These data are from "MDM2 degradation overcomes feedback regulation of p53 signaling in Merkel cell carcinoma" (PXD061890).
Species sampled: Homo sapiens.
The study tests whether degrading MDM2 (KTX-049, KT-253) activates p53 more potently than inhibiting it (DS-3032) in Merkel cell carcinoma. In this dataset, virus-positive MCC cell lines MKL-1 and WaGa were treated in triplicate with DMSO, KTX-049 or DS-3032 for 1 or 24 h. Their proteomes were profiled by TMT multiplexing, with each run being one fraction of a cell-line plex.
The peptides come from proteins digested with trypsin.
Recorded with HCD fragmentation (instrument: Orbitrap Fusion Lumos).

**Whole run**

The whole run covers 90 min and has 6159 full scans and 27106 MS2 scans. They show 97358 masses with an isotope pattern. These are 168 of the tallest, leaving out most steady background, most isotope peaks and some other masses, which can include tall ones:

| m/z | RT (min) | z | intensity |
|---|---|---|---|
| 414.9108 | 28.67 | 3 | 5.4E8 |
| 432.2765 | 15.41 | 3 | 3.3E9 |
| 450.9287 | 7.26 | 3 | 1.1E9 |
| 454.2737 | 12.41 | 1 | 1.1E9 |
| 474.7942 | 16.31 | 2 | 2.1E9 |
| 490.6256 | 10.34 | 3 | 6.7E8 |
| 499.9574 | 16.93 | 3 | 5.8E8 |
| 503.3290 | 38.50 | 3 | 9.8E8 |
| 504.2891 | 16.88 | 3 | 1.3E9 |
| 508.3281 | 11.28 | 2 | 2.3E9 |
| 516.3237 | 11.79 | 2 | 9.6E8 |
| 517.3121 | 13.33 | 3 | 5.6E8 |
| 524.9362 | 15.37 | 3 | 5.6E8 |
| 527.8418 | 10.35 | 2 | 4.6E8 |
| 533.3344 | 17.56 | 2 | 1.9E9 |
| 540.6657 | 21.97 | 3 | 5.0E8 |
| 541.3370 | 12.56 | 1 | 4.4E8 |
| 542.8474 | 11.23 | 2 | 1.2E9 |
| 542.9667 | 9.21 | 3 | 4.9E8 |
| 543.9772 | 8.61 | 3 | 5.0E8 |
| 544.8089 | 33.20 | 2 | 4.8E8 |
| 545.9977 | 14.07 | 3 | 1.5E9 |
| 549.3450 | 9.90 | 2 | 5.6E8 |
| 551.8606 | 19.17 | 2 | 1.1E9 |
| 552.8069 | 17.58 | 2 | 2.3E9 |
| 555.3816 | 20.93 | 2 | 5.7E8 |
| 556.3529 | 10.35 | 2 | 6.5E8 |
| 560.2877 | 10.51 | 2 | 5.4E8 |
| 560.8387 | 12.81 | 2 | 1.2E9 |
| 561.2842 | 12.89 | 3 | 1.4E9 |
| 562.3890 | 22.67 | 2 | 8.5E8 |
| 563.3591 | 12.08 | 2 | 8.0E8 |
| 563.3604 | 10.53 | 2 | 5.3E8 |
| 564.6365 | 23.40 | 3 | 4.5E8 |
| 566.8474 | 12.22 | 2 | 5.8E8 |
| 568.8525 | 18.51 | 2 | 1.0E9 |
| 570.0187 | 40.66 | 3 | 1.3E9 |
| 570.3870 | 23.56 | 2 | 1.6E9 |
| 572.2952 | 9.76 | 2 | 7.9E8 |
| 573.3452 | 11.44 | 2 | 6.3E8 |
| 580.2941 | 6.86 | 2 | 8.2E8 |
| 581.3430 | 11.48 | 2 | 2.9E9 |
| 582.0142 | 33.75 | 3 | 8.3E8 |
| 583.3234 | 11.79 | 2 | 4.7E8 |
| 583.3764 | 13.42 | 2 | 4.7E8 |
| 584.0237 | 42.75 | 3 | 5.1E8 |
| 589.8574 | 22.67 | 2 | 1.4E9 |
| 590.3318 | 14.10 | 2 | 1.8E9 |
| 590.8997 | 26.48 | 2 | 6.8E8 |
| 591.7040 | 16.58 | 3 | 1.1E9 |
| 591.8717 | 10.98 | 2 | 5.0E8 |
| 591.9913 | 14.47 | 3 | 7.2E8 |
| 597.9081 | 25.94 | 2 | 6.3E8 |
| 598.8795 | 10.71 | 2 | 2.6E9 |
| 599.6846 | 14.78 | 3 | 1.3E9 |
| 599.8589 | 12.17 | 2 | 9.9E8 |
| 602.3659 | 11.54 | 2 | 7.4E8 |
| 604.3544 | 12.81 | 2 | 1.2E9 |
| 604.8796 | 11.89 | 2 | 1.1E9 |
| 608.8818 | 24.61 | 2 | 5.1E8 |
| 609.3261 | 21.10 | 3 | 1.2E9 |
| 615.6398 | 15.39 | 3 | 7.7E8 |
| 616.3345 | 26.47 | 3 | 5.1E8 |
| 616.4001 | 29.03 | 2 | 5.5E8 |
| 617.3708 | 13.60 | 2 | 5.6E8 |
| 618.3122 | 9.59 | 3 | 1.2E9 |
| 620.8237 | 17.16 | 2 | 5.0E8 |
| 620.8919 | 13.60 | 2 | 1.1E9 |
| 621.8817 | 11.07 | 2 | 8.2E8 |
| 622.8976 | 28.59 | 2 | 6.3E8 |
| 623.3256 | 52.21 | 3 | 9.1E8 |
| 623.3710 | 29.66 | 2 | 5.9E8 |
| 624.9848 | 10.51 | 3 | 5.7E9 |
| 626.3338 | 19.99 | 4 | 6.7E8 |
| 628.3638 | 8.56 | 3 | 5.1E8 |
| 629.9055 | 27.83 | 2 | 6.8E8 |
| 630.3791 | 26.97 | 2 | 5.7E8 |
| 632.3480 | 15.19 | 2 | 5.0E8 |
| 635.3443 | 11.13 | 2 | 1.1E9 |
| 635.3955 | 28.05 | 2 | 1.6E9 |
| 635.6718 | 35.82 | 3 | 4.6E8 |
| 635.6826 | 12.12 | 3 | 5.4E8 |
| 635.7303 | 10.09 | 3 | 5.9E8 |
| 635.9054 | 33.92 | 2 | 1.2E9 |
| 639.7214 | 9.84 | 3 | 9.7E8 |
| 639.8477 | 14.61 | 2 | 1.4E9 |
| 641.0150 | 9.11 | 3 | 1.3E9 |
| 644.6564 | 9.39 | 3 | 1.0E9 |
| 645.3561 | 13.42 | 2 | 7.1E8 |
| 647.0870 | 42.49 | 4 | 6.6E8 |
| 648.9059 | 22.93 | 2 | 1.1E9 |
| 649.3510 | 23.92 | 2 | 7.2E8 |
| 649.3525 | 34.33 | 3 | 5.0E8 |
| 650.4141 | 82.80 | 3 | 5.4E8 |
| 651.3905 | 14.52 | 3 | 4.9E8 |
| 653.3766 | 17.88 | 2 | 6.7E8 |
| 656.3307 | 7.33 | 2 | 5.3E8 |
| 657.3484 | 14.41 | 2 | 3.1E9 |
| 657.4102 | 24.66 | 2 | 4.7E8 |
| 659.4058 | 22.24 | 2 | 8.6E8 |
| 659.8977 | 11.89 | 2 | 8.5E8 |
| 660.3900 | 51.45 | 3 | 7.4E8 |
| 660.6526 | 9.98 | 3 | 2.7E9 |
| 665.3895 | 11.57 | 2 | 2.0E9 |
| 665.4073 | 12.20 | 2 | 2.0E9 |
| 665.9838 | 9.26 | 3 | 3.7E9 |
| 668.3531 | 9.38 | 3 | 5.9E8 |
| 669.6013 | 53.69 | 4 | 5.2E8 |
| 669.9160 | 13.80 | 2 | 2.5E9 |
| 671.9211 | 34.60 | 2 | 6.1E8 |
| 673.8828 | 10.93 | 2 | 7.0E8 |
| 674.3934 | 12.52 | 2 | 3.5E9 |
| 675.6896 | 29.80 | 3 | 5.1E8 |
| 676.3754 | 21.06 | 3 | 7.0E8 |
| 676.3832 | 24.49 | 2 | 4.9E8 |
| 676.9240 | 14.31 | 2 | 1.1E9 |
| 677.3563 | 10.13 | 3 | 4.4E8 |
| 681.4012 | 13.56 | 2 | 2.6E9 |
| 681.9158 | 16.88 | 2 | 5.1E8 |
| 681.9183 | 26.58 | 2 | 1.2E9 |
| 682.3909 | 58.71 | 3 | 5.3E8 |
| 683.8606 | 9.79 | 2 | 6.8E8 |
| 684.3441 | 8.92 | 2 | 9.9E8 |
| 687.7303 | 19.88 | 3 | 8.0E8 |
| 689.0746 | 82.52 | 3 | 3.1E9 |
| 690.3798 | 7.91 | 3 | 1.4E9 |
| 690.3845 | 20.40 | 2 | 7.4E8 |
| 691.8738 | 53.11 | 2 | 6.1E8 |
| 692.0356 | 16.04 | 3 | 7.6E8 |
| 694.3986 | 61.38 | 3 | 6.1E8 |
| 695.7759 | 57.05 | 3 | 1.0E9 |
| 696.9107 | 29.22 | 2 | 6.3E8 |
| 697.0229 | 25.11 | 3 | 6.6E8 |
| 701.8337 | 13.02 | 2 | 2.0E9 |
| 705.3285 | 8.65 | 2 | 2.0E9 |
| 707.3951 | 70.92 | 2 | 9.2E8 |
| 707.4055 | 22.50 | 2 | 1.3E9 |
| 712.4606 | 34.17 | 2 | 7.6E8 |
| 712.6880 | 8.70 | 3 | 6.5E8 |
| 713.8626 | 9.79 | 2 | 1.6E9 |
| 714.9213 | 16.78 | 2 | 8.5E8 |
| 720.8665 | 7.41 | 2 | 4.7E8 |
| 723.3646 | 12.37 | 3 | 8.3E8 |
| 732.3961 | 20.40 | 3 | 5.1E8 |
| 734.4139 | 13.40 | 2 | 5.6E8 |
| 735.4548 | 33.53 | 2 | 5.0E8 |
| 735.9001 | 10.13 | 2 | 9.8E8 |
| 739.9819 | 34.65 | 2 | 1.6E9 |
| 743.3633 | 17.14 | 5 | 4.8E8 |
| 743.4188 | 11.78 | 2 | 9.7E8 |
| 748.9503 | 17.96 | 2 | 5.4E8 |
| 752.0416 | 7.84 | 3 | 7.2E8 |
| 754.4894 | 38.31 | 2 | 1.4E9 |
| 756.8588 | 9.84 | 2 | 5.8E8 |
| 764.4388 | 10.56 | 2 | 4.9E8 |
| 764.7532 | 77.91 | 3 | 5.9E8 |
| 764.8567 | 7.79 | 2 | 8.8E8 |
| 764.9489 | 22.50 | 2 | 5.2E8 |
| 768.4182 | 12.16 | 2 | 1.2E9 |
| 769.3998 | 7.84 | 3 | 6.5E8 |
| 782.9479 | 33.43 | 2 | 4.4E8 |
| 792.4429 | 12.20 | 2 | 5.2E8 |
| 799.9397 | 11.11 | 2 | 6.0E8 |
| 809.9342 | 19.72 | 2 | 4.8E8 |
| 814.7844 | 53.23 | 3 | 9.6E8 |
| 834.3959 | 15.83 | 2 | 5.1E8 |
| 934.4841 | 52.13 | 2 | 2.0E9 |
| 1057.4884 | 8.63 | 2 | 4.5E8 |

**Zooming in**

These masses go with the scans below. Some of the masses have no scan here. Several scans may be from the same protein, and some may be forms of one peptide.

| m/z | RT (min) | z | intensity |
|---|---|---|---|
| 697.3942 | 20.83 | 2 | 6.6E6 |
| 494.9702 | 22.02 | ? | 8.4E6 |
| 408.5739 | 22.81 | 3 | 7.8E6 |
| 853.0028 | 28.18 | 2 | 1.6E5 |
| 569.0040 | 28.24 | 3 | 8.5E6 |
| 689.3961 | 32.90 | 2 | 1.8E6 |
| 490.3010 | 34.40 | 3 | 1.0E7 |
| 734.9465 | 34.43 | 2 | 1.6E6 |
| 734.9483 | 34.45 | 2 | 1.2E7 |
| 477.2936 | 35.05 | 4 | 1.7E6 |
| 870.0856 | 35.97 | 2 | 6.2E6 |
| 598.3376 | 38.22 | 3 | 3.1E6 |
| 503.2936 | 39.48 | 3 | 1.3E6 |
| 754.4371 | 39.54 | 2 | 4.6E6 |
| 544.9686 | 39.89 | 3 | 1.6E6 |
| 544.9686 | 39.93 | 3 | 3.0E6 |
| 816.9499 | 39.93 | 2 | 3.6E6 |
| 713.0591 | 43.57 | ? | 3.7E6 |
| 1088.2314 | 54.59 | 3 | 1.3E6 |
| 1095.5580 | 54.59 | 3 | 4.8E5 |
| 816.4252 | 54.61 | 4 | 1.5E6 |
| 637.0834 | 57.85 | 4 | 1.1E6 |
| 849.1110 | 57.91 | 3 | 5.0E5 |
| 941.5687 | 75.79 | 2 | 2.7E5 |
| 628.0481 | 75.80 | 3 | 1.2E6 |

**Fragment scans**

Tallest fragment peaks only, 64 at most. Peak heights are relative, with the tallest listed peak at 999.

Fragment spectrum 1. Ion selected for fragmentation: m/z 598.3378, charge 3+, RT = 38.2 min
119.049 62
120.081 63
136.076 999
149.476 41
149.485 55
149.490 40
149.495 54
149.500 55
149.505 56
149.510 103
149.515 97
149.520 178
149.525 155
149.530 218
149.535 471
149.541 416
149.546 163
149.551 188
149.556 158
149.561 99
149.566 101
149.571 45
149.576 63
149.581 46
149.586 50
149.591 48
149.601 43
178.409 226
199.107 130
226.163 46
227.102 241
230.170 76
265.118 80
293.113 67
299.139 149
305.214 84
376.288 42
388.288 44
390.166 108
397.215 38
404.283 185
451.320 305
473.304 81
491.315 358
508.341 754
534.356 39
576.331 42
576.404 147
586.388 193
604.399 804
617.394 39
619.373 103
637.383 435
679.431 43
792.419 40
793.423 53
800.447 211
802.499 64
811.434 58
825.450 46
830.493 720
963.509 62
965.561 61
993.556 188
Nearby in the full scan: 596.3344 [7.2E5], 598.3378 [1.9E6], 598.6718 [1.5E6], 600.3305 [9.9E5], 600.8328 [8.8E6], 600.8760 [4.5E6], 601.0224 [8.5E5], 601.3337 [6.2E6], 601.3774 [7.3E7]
Putative peptide: (tmtpro)-VSIPEYYEGK(tmtpro)
P(correct): 0.99
Lower-ranked matches: none
From: Fatty acyl-CoA reductase 1 (FAR1, Q8WVX9)
Fragment matches:
m/z 136.076: immonium Y
m/z 199.107: int. PE-CO
m/z 226.163: y1²⁺
m/z 227.102: int. PE
m/z 265.118: int. EY-CO
m/z 293.113: int. EY
m/z 305.214: cleaved tag
m/z 376.288: a1
m/z 390.166: int. PEY
m/z 404.283: b1
m/z 451.320: y1
m/z 473.304: b2-H2O
m/z 491.315: b2
m/z 508.341: y2
m/z 576.404: a3
m/z 586.388: b3-H2O
m/z 604.399: b3
m/z 619.373: y3-H2O
m/z 637.383: y3
m/z 800.447: y4
m/z 802.499: a5
m/z 830.493: b5
m/z 963.509: y5
m/z 965.561: a6
m/z 993.556: b6

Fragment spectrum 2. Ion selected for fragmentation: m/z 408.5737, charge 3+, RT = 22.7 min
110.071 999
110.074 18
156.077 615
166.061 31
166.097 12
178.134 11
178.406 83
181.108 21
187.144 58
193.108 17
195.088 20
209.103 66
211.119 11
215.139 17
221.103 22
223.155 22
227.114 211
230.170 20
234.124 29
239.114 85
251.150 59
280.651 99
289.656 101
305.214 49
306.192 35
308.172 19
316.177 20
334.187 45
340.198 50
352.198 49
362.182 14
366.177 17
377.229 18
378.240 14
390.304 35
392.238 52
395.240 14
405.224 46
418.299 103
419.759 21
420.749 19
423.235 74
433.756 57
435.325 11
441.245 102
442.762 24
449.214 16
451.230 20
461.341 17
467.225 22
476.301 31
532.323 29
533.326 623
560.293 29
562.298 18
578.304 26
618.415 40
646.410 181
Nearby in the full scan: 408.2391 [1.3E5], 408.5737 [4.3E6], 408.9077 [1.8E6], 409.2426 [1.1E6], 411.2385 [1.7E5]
Putative peptide: (tmtpro)-LDIHTLAH
P(correct): 0.99
Lower-ranked matches: none
From: GTPase-activating protein and VPS9 domain-containing protein 1 (GAPVD1, Q14C86)
Fragment matches:
m/z 110.071: immonium H
m/z 156.077: y1
m/z 187.144: int. TL-CO
m/z 209.103: y2-H2O
m/z 211.119: int. HT-CO
m/z 215.139: int. TL
m/z 221.103: int. HT-H2O
m/z 223.155: int. IH-CO
m/z 227.114: y2
m/z 239.114: int. HT
m/z 251.150: int. IH
m/z 280.651: y5-H2O²⁺
m/z 289.656: y5²⁺
m/z 305.214: cleaved tag
m/z 334.187: int. IHT-H2O
m/z 340.198: y3
m/z 352.198: int. IHT
m/z 366.177: int. DIH
m/z 390.304: a1
m/z 392.238: b4²⁺
m/z 418.299: b1
m/z 423.235: y4-H2O
m/z 433.756: b5-H2O²⁺
m/z 441.245: y4
m/z 442.762: b5²⁺
m/z 467.225: int. DIHT
m/z 533.326: b2
m/z 560.293: y5-H2O
m/z 578.304: y5
m/z 618.415: a3
m/z 646.410: b3

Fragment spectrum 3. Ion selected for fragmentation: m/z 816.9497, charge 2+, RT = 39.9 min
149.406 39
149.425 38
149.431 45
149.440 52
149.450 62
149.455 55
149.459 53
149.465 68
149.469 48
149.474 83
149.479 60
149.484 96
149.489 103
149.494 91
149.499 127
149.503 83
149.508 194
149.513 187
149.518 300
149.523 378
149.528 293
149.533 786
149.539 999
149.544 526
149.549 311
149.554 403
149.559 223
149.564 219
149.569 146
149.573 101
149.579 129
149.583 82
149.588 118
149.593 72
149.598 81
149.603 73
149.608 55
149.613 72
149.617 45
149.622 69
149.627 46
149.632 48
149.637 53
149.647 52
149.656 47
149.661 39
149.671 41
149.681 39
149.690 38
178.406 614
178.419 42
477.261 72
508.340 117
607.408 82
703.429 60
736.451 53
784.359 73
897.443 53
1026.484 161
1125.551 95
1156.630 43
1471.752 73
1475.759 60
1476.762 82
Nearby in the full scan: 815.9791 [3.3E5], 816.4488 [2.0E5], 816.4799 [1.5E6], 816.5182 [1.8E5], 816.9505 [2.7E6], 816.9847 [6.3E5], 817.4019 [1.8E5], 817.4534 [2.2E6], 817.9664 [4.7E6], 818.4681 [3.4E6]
Putative peptide: (tmtpro)-GDFC(cam)IEVGK(tmtpro)
P(correct): 0.90
Lower-ranked matches: none
From: Nucleoside diphosphate kinase 3 (NME3, Q13232)
Fragment matches:
m/z 477.261: b2
m/z 508.340: y2
m/z 607.408: y3
m/z 736.451: y4
m/z 784.359: b4
m/z 897.443: b5
m/z 1026.484: b6
m/z 1125.551: b7
m/z 1156.630: y7

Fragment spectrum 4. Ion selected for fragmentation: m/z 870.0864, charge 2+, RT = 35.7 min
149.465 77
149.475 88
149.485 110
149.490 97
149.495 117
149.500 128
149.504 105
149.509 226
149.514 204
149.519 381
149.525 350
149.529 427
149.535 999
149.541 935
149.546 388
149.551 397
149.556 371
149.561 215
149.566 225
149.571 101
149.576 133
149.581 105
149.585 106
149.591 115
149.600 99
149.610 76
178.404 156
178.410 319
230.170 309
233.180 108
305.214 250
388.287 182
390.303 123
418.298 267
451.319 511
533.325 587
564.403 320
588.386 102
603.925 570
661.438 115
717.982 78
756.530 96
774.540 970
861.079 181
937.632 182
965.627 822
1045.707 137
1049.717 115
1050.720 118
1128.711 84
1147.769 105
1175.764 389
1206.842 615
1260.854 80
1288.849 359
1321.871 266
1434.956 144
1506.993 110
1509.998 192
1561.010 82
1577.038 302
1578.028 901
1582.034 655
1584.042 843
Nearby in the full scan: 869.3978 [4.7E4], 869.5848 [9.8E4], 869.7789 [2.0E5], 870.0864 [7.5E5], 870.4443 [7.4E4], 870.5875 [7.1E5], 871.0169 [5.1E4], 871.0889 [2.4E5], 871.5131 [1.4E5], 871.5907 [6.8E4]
Putative peptide: (tmtpro)-IDK(tmtpro)PILK(tmtpro)
P(correct): 0.75
Lower-ranked matches: (tmtpro)-LDK(tmtpro)PLLK(tmtpro) (prob. 0.15)
The sequence fits with Ile and with Leu.
From: Large ribosomal subunit protein uL2 (RPL8, P62917) (or a close relative)
Fragment matches, taking the likeliest candidate:
m/z 305.214: cleaved tag
m/z 390.303: a1
m/z 418.298: b1
m/z 451.319: y1
m/z 533.325: b2
m/z 564.403: y2
m/z 588.386: b5²⁺
m/z 603.925: y5²⁺
m/z 661.438: y6²⁺
m/z 756.530: y4-H2O
m/z 774.540: y4
m/z 861.079: precursor-H2O²⁺
m/z 937.632: a3
m/z 965.627: b3
m/z 1147.769: a5
m/z 1175.764: b5
m/z 1206.842: y5
m/z 1260.854: a6
m/z 1288.849: b6
m/z 1321.871: y6

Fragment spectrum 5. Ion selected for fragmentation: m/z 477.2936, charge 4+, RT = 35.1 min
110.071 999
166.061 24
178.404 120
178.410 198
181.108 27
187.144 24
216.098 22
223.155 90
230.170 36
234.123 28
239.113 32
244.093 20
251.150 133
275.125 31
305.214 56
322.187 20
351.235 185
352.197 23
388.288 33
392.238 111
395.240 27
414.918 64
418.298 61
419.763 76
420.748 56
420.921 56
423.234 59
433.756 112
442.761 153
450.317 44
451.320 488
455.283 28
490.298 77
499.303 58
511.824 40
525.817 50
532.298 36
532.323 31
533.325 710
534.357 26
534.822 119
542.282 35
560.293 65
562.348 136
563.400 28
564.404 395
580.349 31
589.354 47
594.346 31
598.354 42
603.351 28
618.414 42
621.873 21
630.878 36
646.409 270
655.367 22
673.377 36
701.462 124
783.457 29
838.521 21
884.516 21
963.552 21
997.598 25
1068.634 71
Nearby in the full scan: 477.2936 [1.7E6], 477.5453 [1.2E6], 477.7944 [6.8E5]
Against scan 2, the neutral mass is about 682.45 Da heavier. The peaks in common include that scan's b1, b2, b3, b4²⁺ and b5²⁺. Shifted by that mass, divided by the ion's charge: that scan's y1 to 838.521 (y4 here), y5²⁺ to 630.878 (y8²⁺ here).
Putative peptide: (tmtpro)-LDIHTLAHHLK(tmtpro)
P(correct): 0.99
Lower-ranked matches: none
From: GTPase-activating protein and VPS9 domain-containing protein 1 (GAPVD1, Q14C86)
Fragment matches:
m/z 110.071: immonium H
m/z 223.155: int. IH-CO
m/z 239.113: int. HT
m/z 251.150: int. IH
m/z 275.125: int. HH
m/z 305.214: cleaved tag
m/z 322.187: int. LAH
m/z 351.235: y3²⁺
m/z 352.197: int. IHT
m/z 392.238: b4²⁺
m/z 418.298: b1
m/z 419.763: y4²⁺
m/z 420.921: y8³⁺
m/z 423.234: int. HTLA
m/z 433.756: b5-H2O²⁺
m/z 442.761: b5²⁺
m/z 451.320: y1
m/z 455.283: y5²⁺
m/z 490.298: b6-H2O²⁺
m/z 499.303: b6²⁺
m/z 511.824: y6²⁺
m/z 525.817: b7-H2O²⁺
m/z 533.325: b2
m/z 534.822: b7²⁺
m/z 562.348: y7²⁺
m/z 564.404: y2
m/z 594.346: b8-H2O²⁺
m/z 603.351: b8²⁺
m/z 618.414: a3
m/z 621.873: y8-H2O²⁺
m/z 630.878: y8²⁺
m/z 646.409: b3
m/z 701.462: y3
m/z 838.521: y4
m/z 884.516: b5
m/z 997.598: b6
m/z 1068.634: b7

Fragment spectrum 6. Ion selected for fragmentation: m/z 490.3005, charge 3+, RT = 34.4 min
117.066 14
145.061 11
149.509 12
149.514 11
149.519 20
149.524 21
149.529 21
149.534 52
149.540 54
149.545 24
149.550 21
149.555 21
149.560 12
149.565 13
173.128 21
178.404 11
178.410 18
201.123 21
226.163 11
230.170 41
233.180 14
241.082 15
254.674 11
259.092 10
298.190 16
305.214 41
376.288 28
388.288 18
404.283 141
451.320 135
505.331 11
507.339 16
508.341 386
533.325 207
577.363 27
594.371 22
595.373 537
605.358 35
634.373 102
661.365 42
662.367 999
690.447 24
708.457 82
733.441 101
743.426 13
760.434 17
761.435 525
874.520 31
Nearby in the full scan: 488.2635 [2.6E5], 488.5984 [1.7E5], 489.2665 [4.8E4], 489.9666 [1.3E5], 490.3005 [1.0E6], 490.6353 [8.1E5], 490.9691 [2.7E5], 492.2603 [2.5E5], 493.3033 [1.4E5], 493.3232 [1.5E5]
Putative peptide: (tmtpro)-VEEVLSGK(tmtpro)
P(correct): 0.99
Lower-ranked matches: none
From: Fatty acyl-CoA reductase 1 (FAR1, Q8WVX9)
Fragment matches:
m/z 117.066: int. SG-CO
m/z 145.061: int. SG
m/z 173.128: int. LS-CO
m/z 201.123: int. LS
m/z 226.163: y1²⁺
m/z 241.082: int. EE-H2O
m/z 254.674: y2²⁺
m/z 259.092: int. EE
m/z 298.190: y3²⁺
m/z 305.214: cleaved tag
m/z 376.288: a1
m/z 404.283: b1
m/z 451.320: y1
m/z 505.331: a2
m/z 508.341: y2
m/z 533.325: b2
m/z 577.363: y3-H2O
m/z 595.373: y3
m/z 634.373: a3
m/z 662.367: b3
m/z 690.447: y4-H2O
m/z 708.457: y4
m/z 733.441: a4
m/z 743.426: b4-H2O
m/z 761.435: b4
m/z 874.520: b5

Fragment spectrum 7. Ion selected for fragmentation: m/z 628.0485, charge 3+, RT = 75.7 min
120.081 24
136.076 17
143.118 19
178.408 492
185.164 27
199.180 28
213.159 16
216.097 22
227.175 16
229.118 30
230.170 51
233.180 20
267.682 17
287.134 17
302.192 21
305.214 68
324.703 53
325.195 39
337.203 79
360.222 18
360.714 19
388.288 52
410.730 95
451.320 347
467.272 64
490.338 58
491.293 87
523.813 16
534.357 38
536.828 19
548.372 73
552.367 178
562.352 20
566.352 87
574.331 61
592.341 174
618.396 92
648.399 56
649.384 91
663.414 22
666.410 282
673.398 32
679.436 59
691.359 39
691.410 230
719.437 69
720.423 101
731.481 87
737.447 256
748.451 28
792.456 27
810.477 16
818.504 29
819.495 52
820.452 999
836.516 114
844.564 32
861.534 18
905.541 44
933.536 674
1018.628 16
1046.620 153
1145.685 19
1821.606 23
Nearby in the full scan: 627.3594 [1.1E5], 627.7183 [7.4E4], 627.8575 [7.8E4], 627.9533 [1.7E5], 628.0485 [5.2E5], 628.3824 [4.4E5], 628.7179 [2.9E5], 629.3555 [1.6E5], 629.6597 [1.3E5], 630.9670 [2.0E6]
Putative peptide: (tmtpro)-WTVELIVANTK(tmtpro)
P(correct): 0.99
Lower-ranked matches: none
From: Ribosomal biogenesis protein LAS1L (LAS1L, Q9Y4W2)
Fragment matches:
m/z 185.164: int. IV-CO
m/z 199.180: int. LI-CO
m/z 213.159: int. IV
m/z 216.097: int. NT
m/z 227.175: int. LI
m/z 229.118: int. VE
m/z 267.682: y2-H2O²⁺
m/z 287.134: int. ANT
m/z 305.214: cleaved tag
m/z 324.703: y3-H2O²⁺
m/z 325.195: y3-NH3²⁺
m/z 360.222: y4-H2O²⁺
m/z 360.714: y4-NH3²⁺
m/z 451.320: y1
m/z 491.293: b1
m/z 534.357: y2-H2O
m/z 552.367: y2
m/z 574.331: b2-H2O
m/z 592.341: b2
m/z 648.399: y3-H2O
m/z 649.384: y3-NH3
m/z 663.414: a3
m/z 666.410: y3
m/z 673.398: b3-H2O
m/z 691.410: b3
m/z 719.437: y4-H2O
m/z 720.423: y4-NH3
m/z 737.447: y4
m/z 792.456: a4
m/z 818.504: y5-H2O
m/z 819.495: y5-NH3
m/z 820.452: b4
m/z 836.516: y5
m/z 905.541: a5
m/z 933.536: b5
m/z 1018.628: a6
m/z 1046.620: b6
m/z 1145.685: b7

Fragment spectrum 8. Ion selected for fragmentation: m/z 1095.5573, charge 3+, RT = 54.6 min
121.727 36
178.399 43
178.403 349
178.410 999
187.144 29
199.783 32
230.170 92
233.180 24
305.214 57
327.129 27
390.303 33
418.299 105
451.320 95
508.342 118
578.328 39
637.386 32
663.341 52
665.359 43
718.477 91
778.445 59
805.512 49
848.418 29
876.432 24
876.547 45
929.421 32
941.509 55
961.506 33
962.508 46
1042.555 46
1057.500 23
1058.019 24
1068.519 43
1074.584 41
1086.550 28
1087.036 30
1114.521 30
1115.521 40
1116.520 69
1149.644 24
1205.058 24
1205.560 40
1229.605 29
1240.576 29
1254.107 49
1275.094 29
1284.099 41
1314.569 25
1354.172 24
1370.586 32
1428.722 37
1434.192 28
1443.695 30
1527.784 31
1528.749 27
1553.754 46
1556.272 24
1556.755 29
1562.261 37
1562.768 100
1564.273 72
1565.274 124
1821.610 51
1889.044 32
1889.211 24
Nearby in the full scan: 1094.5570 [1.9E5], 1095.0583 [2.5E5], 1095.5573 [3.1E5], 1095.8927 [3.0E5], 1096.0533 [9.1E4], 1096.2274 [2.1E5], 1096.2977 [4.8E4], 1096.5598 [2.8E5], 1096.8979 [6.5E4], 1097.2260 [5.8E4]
Putative peptide: (tmtpro)-IC(cam)SIYTQSGENSLVQEGSEASPIGK(tmtpro), carrying a sodium ion in place of a proton (+21.982 Da) at an undetermined site
P(correct): 0.90
Lower-ranked matches: none
From: Ribosomal biogenesis protein LAS1L (LAS1L, Q9Y4W2)
Fragment matches:
m/z 305.214: cleaved tag
m/z 390.303: a1
m/z 418.299: b1
m/z 451.320: y1
m/z 508.342: y2
m/z 578.328: b2
m/z 665.359: b3
m/z 718.477: y4
m/z 778.445: b4
m/z 805.512: y5
m/z 876.547: y6
m/z 941.509: b5
m/z 1042.555: b6
m/z 1058.019: y18²⁺
m/z 1149.644: y9
m/z 1254.107: y21²⁺
m/z 1354.172: y23²⁺
m/z 1428.722: y11
m/z 1434.192: y24²⁺
m/z 1527.784: y12

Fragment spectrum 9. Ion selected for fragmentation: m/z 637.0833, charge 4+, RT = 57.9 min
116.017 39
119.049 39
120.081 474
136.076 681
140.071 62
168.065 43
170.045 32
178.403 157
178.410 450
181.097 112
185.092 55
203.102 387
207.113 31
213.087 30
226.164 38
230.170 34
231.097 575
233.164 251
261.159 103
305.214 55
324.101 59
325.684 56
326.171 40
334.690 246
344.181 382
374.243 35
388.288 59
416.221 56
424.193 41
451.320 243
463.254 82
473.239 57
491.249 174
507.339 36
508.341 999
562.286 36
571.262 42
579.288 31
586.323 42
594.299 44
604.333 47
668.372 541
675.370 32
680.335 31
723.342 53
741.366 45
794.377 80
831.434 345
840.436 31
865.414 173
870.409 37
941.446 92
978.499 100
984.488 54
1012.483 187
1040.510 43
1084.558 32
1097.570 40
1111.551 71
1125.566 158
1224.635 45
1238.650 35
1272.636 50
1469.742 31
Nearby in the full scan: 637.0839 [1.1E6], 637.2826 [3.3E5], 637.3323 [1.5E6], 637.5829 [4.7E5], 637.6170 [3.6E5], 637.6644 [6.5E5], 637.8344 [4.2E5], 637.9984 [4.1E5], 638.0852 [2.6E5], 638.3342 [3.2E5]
Putative peptide: TELFIAAEGIHTGQFVYC(cam)GK(tmtpro)
P(correct): 0.90
Lower-ranked matches: none
From: Large ribosomal subunit protein uL2 (RPL8, P62917)
Fragment matches:
m/z 120.081: immonium F
m/z 136.076: immonium Y
m/z 203.102: a2
m/z 213.087: b2-H2O
m/z 226.164: y1²⁺
m/z 231.097: b2
m/z 233.164: int. LF-CO
m/z 261.159: int. LF
m/z 305.214: cleaved tag
m/z 324.101: int. YC(cam)
m/z 326.171: b3-H2O
m/z 334.690: y3²⁺
m/z 344.181: b3
m/z 374.243: int. LFI
m/z 416.221: y4²⁺
m/z 424.193: int. HTGQ
m/z 451.320: y1
m/z 463.254: a4
m/z 473.239: b4-H2O
m/z 491.249: b4
m/z 508.341: y2
m/z 586.323: b5-H2O
m/z 604.333: b5
m/z 668.372: y3
m/z 675.370: b6
m/z 831.434: y4

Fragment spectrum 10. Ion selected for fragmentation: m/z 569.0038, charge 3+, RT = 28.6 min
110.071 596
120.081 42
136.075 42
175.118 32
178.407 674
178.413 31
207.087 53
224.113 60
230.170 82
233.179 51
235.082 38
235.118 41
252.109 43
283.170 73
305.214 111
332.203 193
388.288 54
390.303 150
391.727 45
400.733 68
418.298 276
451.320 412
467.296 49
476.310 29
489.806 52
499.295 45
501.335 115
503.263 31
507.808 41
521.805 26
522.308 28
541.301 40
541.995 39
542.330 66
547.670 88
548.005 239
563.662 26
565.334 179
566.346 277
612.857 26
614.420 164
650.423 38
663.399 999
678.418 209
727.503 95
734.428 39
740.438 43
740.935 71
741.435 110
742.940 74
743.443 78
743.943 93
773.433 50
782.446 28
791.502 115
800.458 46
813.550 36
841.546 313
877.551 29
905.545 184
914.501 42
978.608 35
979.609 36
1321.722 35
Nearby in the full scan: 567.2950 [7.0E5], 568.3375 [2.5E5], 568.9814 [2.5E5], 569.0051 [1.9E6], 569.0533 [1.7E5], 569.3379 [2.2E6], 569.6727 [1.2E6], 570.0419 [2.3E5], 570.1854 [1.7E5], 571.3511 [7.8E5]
Putative peptide: (tmtpro)-IM(ox)LLNHPDK(tmtpro)
P(correct): 0.99
Lower-ranked matches: none
From: Mitochondrial import inner membrane translocase subunit TIM14 (DNAJC19, Q96DA6)
Fragment matches:
m/z 110.071: immonium H
m/z 224.113: int. NH-CO
m/z 235.118: int. HP
m/z 252.109: int. NH
m/z 305.214: cleaved tag
m/z 332.203: y3²⁺
m/z 390.303: a1
m/z 391.727: y4-H2O²⁺
m/z 400.733: y4²⁺
m/z 418.298: b1
m/z 451.320: y1
m/z 501.335: b2-CH4SO
m/z 521.805: b6²⁺
m/z 522.308: b6²⁺+i
m/z 547.670: precursor-CH4SO³⁺
m/z 565.334: b2
m/z 566.346: y2
m/z 614.420: b3-CH4SO
m/z 650.423: a3
m/z 663.399: y3
m/z 678.418: b3
m/z 727.503: b4-CH4SO
m/z 782.446: y4-H2O
m/z 791.502: b4
m/z 800.458: y4
m/z 841.546: b5-CH4SO
m/z 877.551: a5
m/z 905.545: b5
m/z 914.501: y5
m/z 978.608: b6-CH4SO
m/z 979.609: b6-CH4SO+i

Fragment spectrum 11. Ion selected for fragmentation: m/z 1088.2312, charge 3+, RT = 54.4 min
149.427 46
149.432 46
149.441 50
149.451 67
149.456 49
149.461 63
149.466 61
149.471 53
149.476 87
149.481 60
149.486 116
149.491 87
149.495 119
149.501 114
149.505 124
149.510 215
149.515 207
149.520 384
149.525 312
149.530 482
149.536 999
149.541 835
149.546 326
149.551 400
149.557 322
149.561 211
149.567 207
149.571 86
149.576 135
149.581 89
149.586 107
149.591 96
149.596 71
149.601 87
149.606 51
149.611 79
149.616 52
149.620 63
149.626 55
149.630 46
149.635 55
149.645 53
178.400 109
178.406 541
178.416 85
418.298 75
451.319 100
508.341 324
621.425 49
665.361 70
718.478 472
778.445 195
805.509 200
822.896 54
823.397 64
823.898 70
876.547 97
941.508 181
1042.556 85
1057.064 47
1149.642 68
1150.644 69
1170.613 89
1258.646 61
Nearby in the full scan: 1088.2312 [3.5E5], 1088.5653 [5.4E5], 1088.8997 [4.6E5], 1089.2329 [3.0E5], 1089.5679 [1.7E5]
Against scan 8, the neutral mass is about 21.98 Da lighter. Recurring here: scan 8's b5, b6, y1, y2, y4, y5, y6 and y9.
Putative peptide: (tmtpro)-IC(cam)SIYTQSGENSLVQEGSEASPIGK(tmtpro)
P(correct): 0.99
Lower-ranked matches: none
From: Ribosomal biogenesis protein LAS1L (LAS1L, Q9Y4W2)
Fragment matches:
m/z 418.298: b1
m/z 451.319: y1
m/z 508.341: y2
m/z 621.425: y3
m/z 665.361: b3
m/z 718.478: y4
m/z 778.445: b4
m/z 805.509: y5
m/z 876.547: y6
m/z 941.508: b5
m/z 1042.556: b6
m/z 1149.642: y9
m/z 1150.644: y9+i
m/z 1170.613: b7

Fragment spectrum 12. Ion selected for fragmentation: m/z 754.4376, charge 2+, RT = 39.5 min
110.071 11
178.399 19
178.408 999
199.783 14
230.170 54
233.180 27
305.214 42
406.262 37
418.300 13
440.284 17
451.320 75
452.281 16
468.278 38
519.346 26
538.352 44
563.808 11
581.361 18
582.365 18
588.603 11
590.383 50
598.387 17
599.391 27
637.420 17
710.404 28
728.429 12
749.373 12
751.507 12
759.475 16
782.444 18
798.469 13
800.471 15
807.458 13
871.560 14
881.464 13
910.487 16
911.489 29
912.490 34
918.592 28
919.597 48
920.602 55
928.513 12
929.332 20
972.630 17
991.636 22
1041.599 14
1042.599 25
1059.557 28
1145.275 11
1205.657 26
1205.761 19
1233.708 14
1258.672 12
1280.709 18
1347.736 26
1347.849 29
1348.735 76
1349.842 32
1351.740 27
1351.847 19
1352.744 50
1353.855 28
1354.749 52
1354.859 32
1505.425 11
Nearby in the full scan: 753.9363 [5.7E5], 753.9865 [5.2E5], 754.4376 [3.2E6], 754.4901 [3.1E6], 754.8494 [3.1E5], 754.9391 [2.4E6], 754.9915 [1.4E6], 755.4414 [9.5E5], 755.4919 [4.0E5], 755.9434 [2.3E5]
Putative peptide: (tmtpro)-YLEAEFK(tmtpro)
P(correct): 0.90
Lower-ranked matches: none
From: Nonsense-mediated mRNA decay factor SMG5 (SMG5, Q9UPR3)
Fragment matches:
m/z 305.214: cleaved tag
m/z 440.284: a1
m/z 451.320: y1
m/z 468.278: b1
m/z 581.361: b2
m/z 598.387: y2
m/z 710.404: b3
m/z 798.469: y4
m/z 910.487: b5

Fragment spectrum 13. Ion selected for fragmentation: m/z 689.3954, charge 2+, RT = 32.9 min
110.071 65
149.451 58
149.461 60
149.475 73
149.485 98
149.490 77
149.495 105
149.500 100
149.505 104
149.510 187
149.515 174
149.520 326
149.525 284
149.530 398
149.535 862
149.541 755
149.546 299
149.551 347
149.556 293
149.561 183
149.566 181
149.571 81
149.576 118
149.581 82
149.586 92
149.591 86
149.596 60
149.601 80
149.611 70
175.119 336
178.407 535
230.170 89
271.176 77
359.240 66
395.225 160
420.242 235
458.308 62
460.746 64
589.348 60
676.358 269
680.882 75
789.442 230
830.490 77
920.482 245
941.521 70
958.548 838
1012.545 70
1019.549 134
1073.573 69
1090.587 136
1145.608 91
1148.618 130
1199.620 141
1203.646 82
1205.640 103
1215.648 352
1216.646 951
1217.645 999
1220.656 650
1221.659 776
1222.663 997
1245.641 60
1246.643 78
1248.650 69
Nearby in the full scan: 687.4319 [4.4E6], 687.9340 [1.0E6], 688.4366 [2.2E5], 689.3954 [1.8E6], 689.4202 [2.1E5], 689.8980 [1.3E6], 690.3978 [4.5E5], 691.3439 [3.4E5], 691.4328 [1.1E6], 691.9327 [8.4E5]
Putative peptide: (tmtpro)-DQQLMVALR
P(correct): 0.99
Lower-ranked matches: none
From: Kinesin-like protein KIF19 (KIF19, Q2TAC6)
Fragment matches:
m/z 175.119: y1
m/z 271.176: y2-NH3
m/z 359.240: y3
m/z 420.242: b1
m/z 458.308: y4
m/z 589.348: y5
m/z 676.358: b3
m/z 680.882: precursor-NH3²⁺
m/z 789.442: b4
m/z 830.490: y7
m/z 920.482: b5
m/z 941.521: y8-NH3
m/z 958.548: y8
m/z 1019.549: b6
m/z 1090.587: b7

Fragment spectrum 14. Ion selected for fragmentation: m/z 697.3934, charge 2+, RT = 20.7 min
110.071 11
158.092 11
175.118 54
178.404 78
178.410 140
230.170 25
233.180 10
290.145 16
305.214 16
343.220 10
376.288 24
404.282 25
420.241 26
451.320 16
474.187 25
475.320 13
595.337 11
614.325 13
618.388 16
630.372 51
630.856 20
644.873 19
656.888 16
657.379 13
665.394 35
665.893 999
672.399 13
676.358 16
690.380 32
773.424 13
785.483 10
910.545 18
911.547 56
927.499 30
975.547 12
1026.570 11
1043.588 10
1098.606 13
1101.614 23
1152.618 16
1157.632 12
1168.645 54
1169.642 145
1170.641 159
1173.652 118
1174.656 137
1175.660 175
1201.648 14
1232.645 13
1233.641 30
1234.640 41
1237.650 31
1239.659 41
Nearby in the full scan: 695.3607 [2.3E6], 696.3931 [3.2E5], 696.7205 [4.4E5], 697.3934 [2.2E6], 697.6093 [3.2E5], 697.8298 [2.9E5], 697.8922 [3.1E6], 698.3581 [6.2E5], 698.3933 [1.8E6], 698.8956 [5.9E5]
Against scan 13, this peptide measures about 16.00 Da heavier. The peaks in common include scan 13's b1, b3 and y1.
Putative peptide: (tmtpro)-DQQLM(ox)VALR
P(correct): 0.90
Lower-ranked matches: none
From: Kinesin-like protein KIF19 (KIF19, Q2TAC6)
Fragment matches:
m/z 158.092: y1-NH3
m/z 175.118: y1
m/z 305.214: cleaved tag
m/z 420.241: b1
m/z 665.394: precursor-CH4SO²⁺
m/z 676.358: b3
m/z 910.545: y8-CH4SO
m/z 1201.648: b8-H2O

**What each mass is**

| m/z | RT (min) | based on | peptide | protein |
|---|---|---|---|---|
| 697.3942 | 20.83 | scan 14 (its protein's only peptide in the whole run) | (tmtpro)-DQQLM(ox)VALR | KIF19 (rests on one peptide) |
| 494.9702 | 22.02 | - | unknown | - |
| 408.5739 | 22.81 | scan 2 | (tmtpro)-LDIHTLAH | GAPVD1 |
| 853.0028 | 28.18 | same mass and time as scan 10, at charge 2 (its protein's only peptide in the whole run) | (tmtpro)-IM(ox)LLNHPDK(tmtpro) | DNAJC19 (rests on one peptide) |
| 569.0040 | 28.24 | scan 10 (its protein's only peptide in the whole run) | (tmtpro)-IM(ox)LLNHPDK(tmtpro) | DNAJC19 (rests on one peptide) |
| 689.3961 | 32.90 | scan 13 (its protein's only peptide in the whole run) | (tmtpro)-DQQLMVALR | KIF19 (rests on one peptide) |
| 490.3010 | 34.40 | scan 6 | (tmtpro)-VEEVLSGK(tmtpro) | FAR1 |
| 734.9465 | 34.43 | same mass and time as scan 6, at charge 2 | (tmtpro)-VEEVLSGK(tmtpro) | FAR1 |
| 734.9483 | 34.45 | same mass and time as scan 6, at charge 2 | (tmtpro)-VEEVLSGK(tmtpro) | FAR1 |
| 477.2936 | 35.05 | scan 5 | (tmtpro)-LDIHTLAHHLK(tmtpro) | GAPVD1 |
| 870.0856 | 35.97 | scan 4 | (tmtpro)-IDK(tmtpro)PILK(tmtpro) (I or L uncertain) | RPL8 (or a close relative) |
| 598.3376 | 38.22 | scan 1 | (tmtpro)-VSIPEYYEGK(tmtpro) | FAR1 |
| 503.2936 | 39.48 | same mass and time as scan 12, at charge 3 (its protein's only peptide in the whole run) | (tmtpro)-YLEAEFK(tmtpro) | SMG5 (rests on one peptide) |
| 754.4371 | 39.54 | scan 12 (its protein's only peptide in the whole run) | (tmtpro)-YLEAEFK(tmtpro) | SMG5 (rests on one peptide) |
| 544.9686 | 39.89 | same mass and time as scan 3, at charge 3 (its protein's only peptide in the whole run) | (tmtpro)-GDFC(cam)IEVGK(tmtpro) | NME3 (rests on one peptide) |
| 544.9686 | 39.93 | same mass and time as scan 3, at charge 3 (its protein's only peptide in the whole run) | (tmtpro)-GDFC(cam)IEVGK(tmtpro) | NME3 (rests on one peptide) |
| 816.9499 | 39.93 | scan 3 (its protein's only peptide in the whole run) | (tmtpro)-GDFC(cam)IEVGK(tmtpro) | NME3 (rests on one peptide) |
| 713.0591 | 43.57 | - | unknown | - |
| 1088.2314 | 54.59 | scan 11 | (tmtpro)-IC(cam)SIYTQSGENSLVQEGSEASPIGK(tmtpro) | LAS1L |
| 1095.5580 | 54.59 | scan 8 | (tmtpro)-IC(cam)SIYTQSGENSLVQEGSEASPIGK(tmtpro) + a sodium ion in place of a proton (+21.982 Da) (site open) | LAS1L |
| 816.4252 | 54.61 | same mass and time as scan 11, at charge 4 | (tmtpro)-IC(cam)SIYTQSGENSLVQEGSEASPIGK(tmtpro) | LAS1L |
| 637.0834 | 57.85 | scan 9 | TELFIAAEGIHTGQFVYC(cam)GK(tmtpro) | RPL8 |
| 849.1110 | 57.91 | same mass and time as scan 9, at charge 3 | TELFIAAEGIHTGQFVYC(cam)GK(tmtpro) | RPL8 |
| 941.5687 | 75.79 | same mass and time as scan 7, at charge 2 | (tmtpro)-WTVELIVANTK(tmtpro) | LAS1L |
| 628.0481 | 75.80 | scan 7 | (tmtpro)-WTVELIVANTK(tmtpro) | LAS1L |

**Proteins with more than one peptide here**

- Scans 1 and 6: 2 peptides of Fatty acyl-CoA reductase 1 (FAR1, Q8WVX9). These scans cover residues 2-11 and 56-63 of its 515 residues.
- Scans 2 and 5: 2 peptides of GTPase-activating protein and VPS9 domain-containing protein 1 (GAPVD1, Q14C86). These scans cover residues 4-14 of its 1478 residues.
- Scans 4 and 9: 2 peptides of Large ribosomal subunit protein uL2 (RPL8, P62917). These scans cover residues 73-92 and 175-181 of its 257 residues. 1 of the peptides could also come from a close relative.
- Scans 7, 8 and 11: 2 peptides of Ribosomal biogenesis protein LAS1L (LAS1L, Q9Y4W2). These scans cover residues 422-432 and 503-527 of its 734 residues.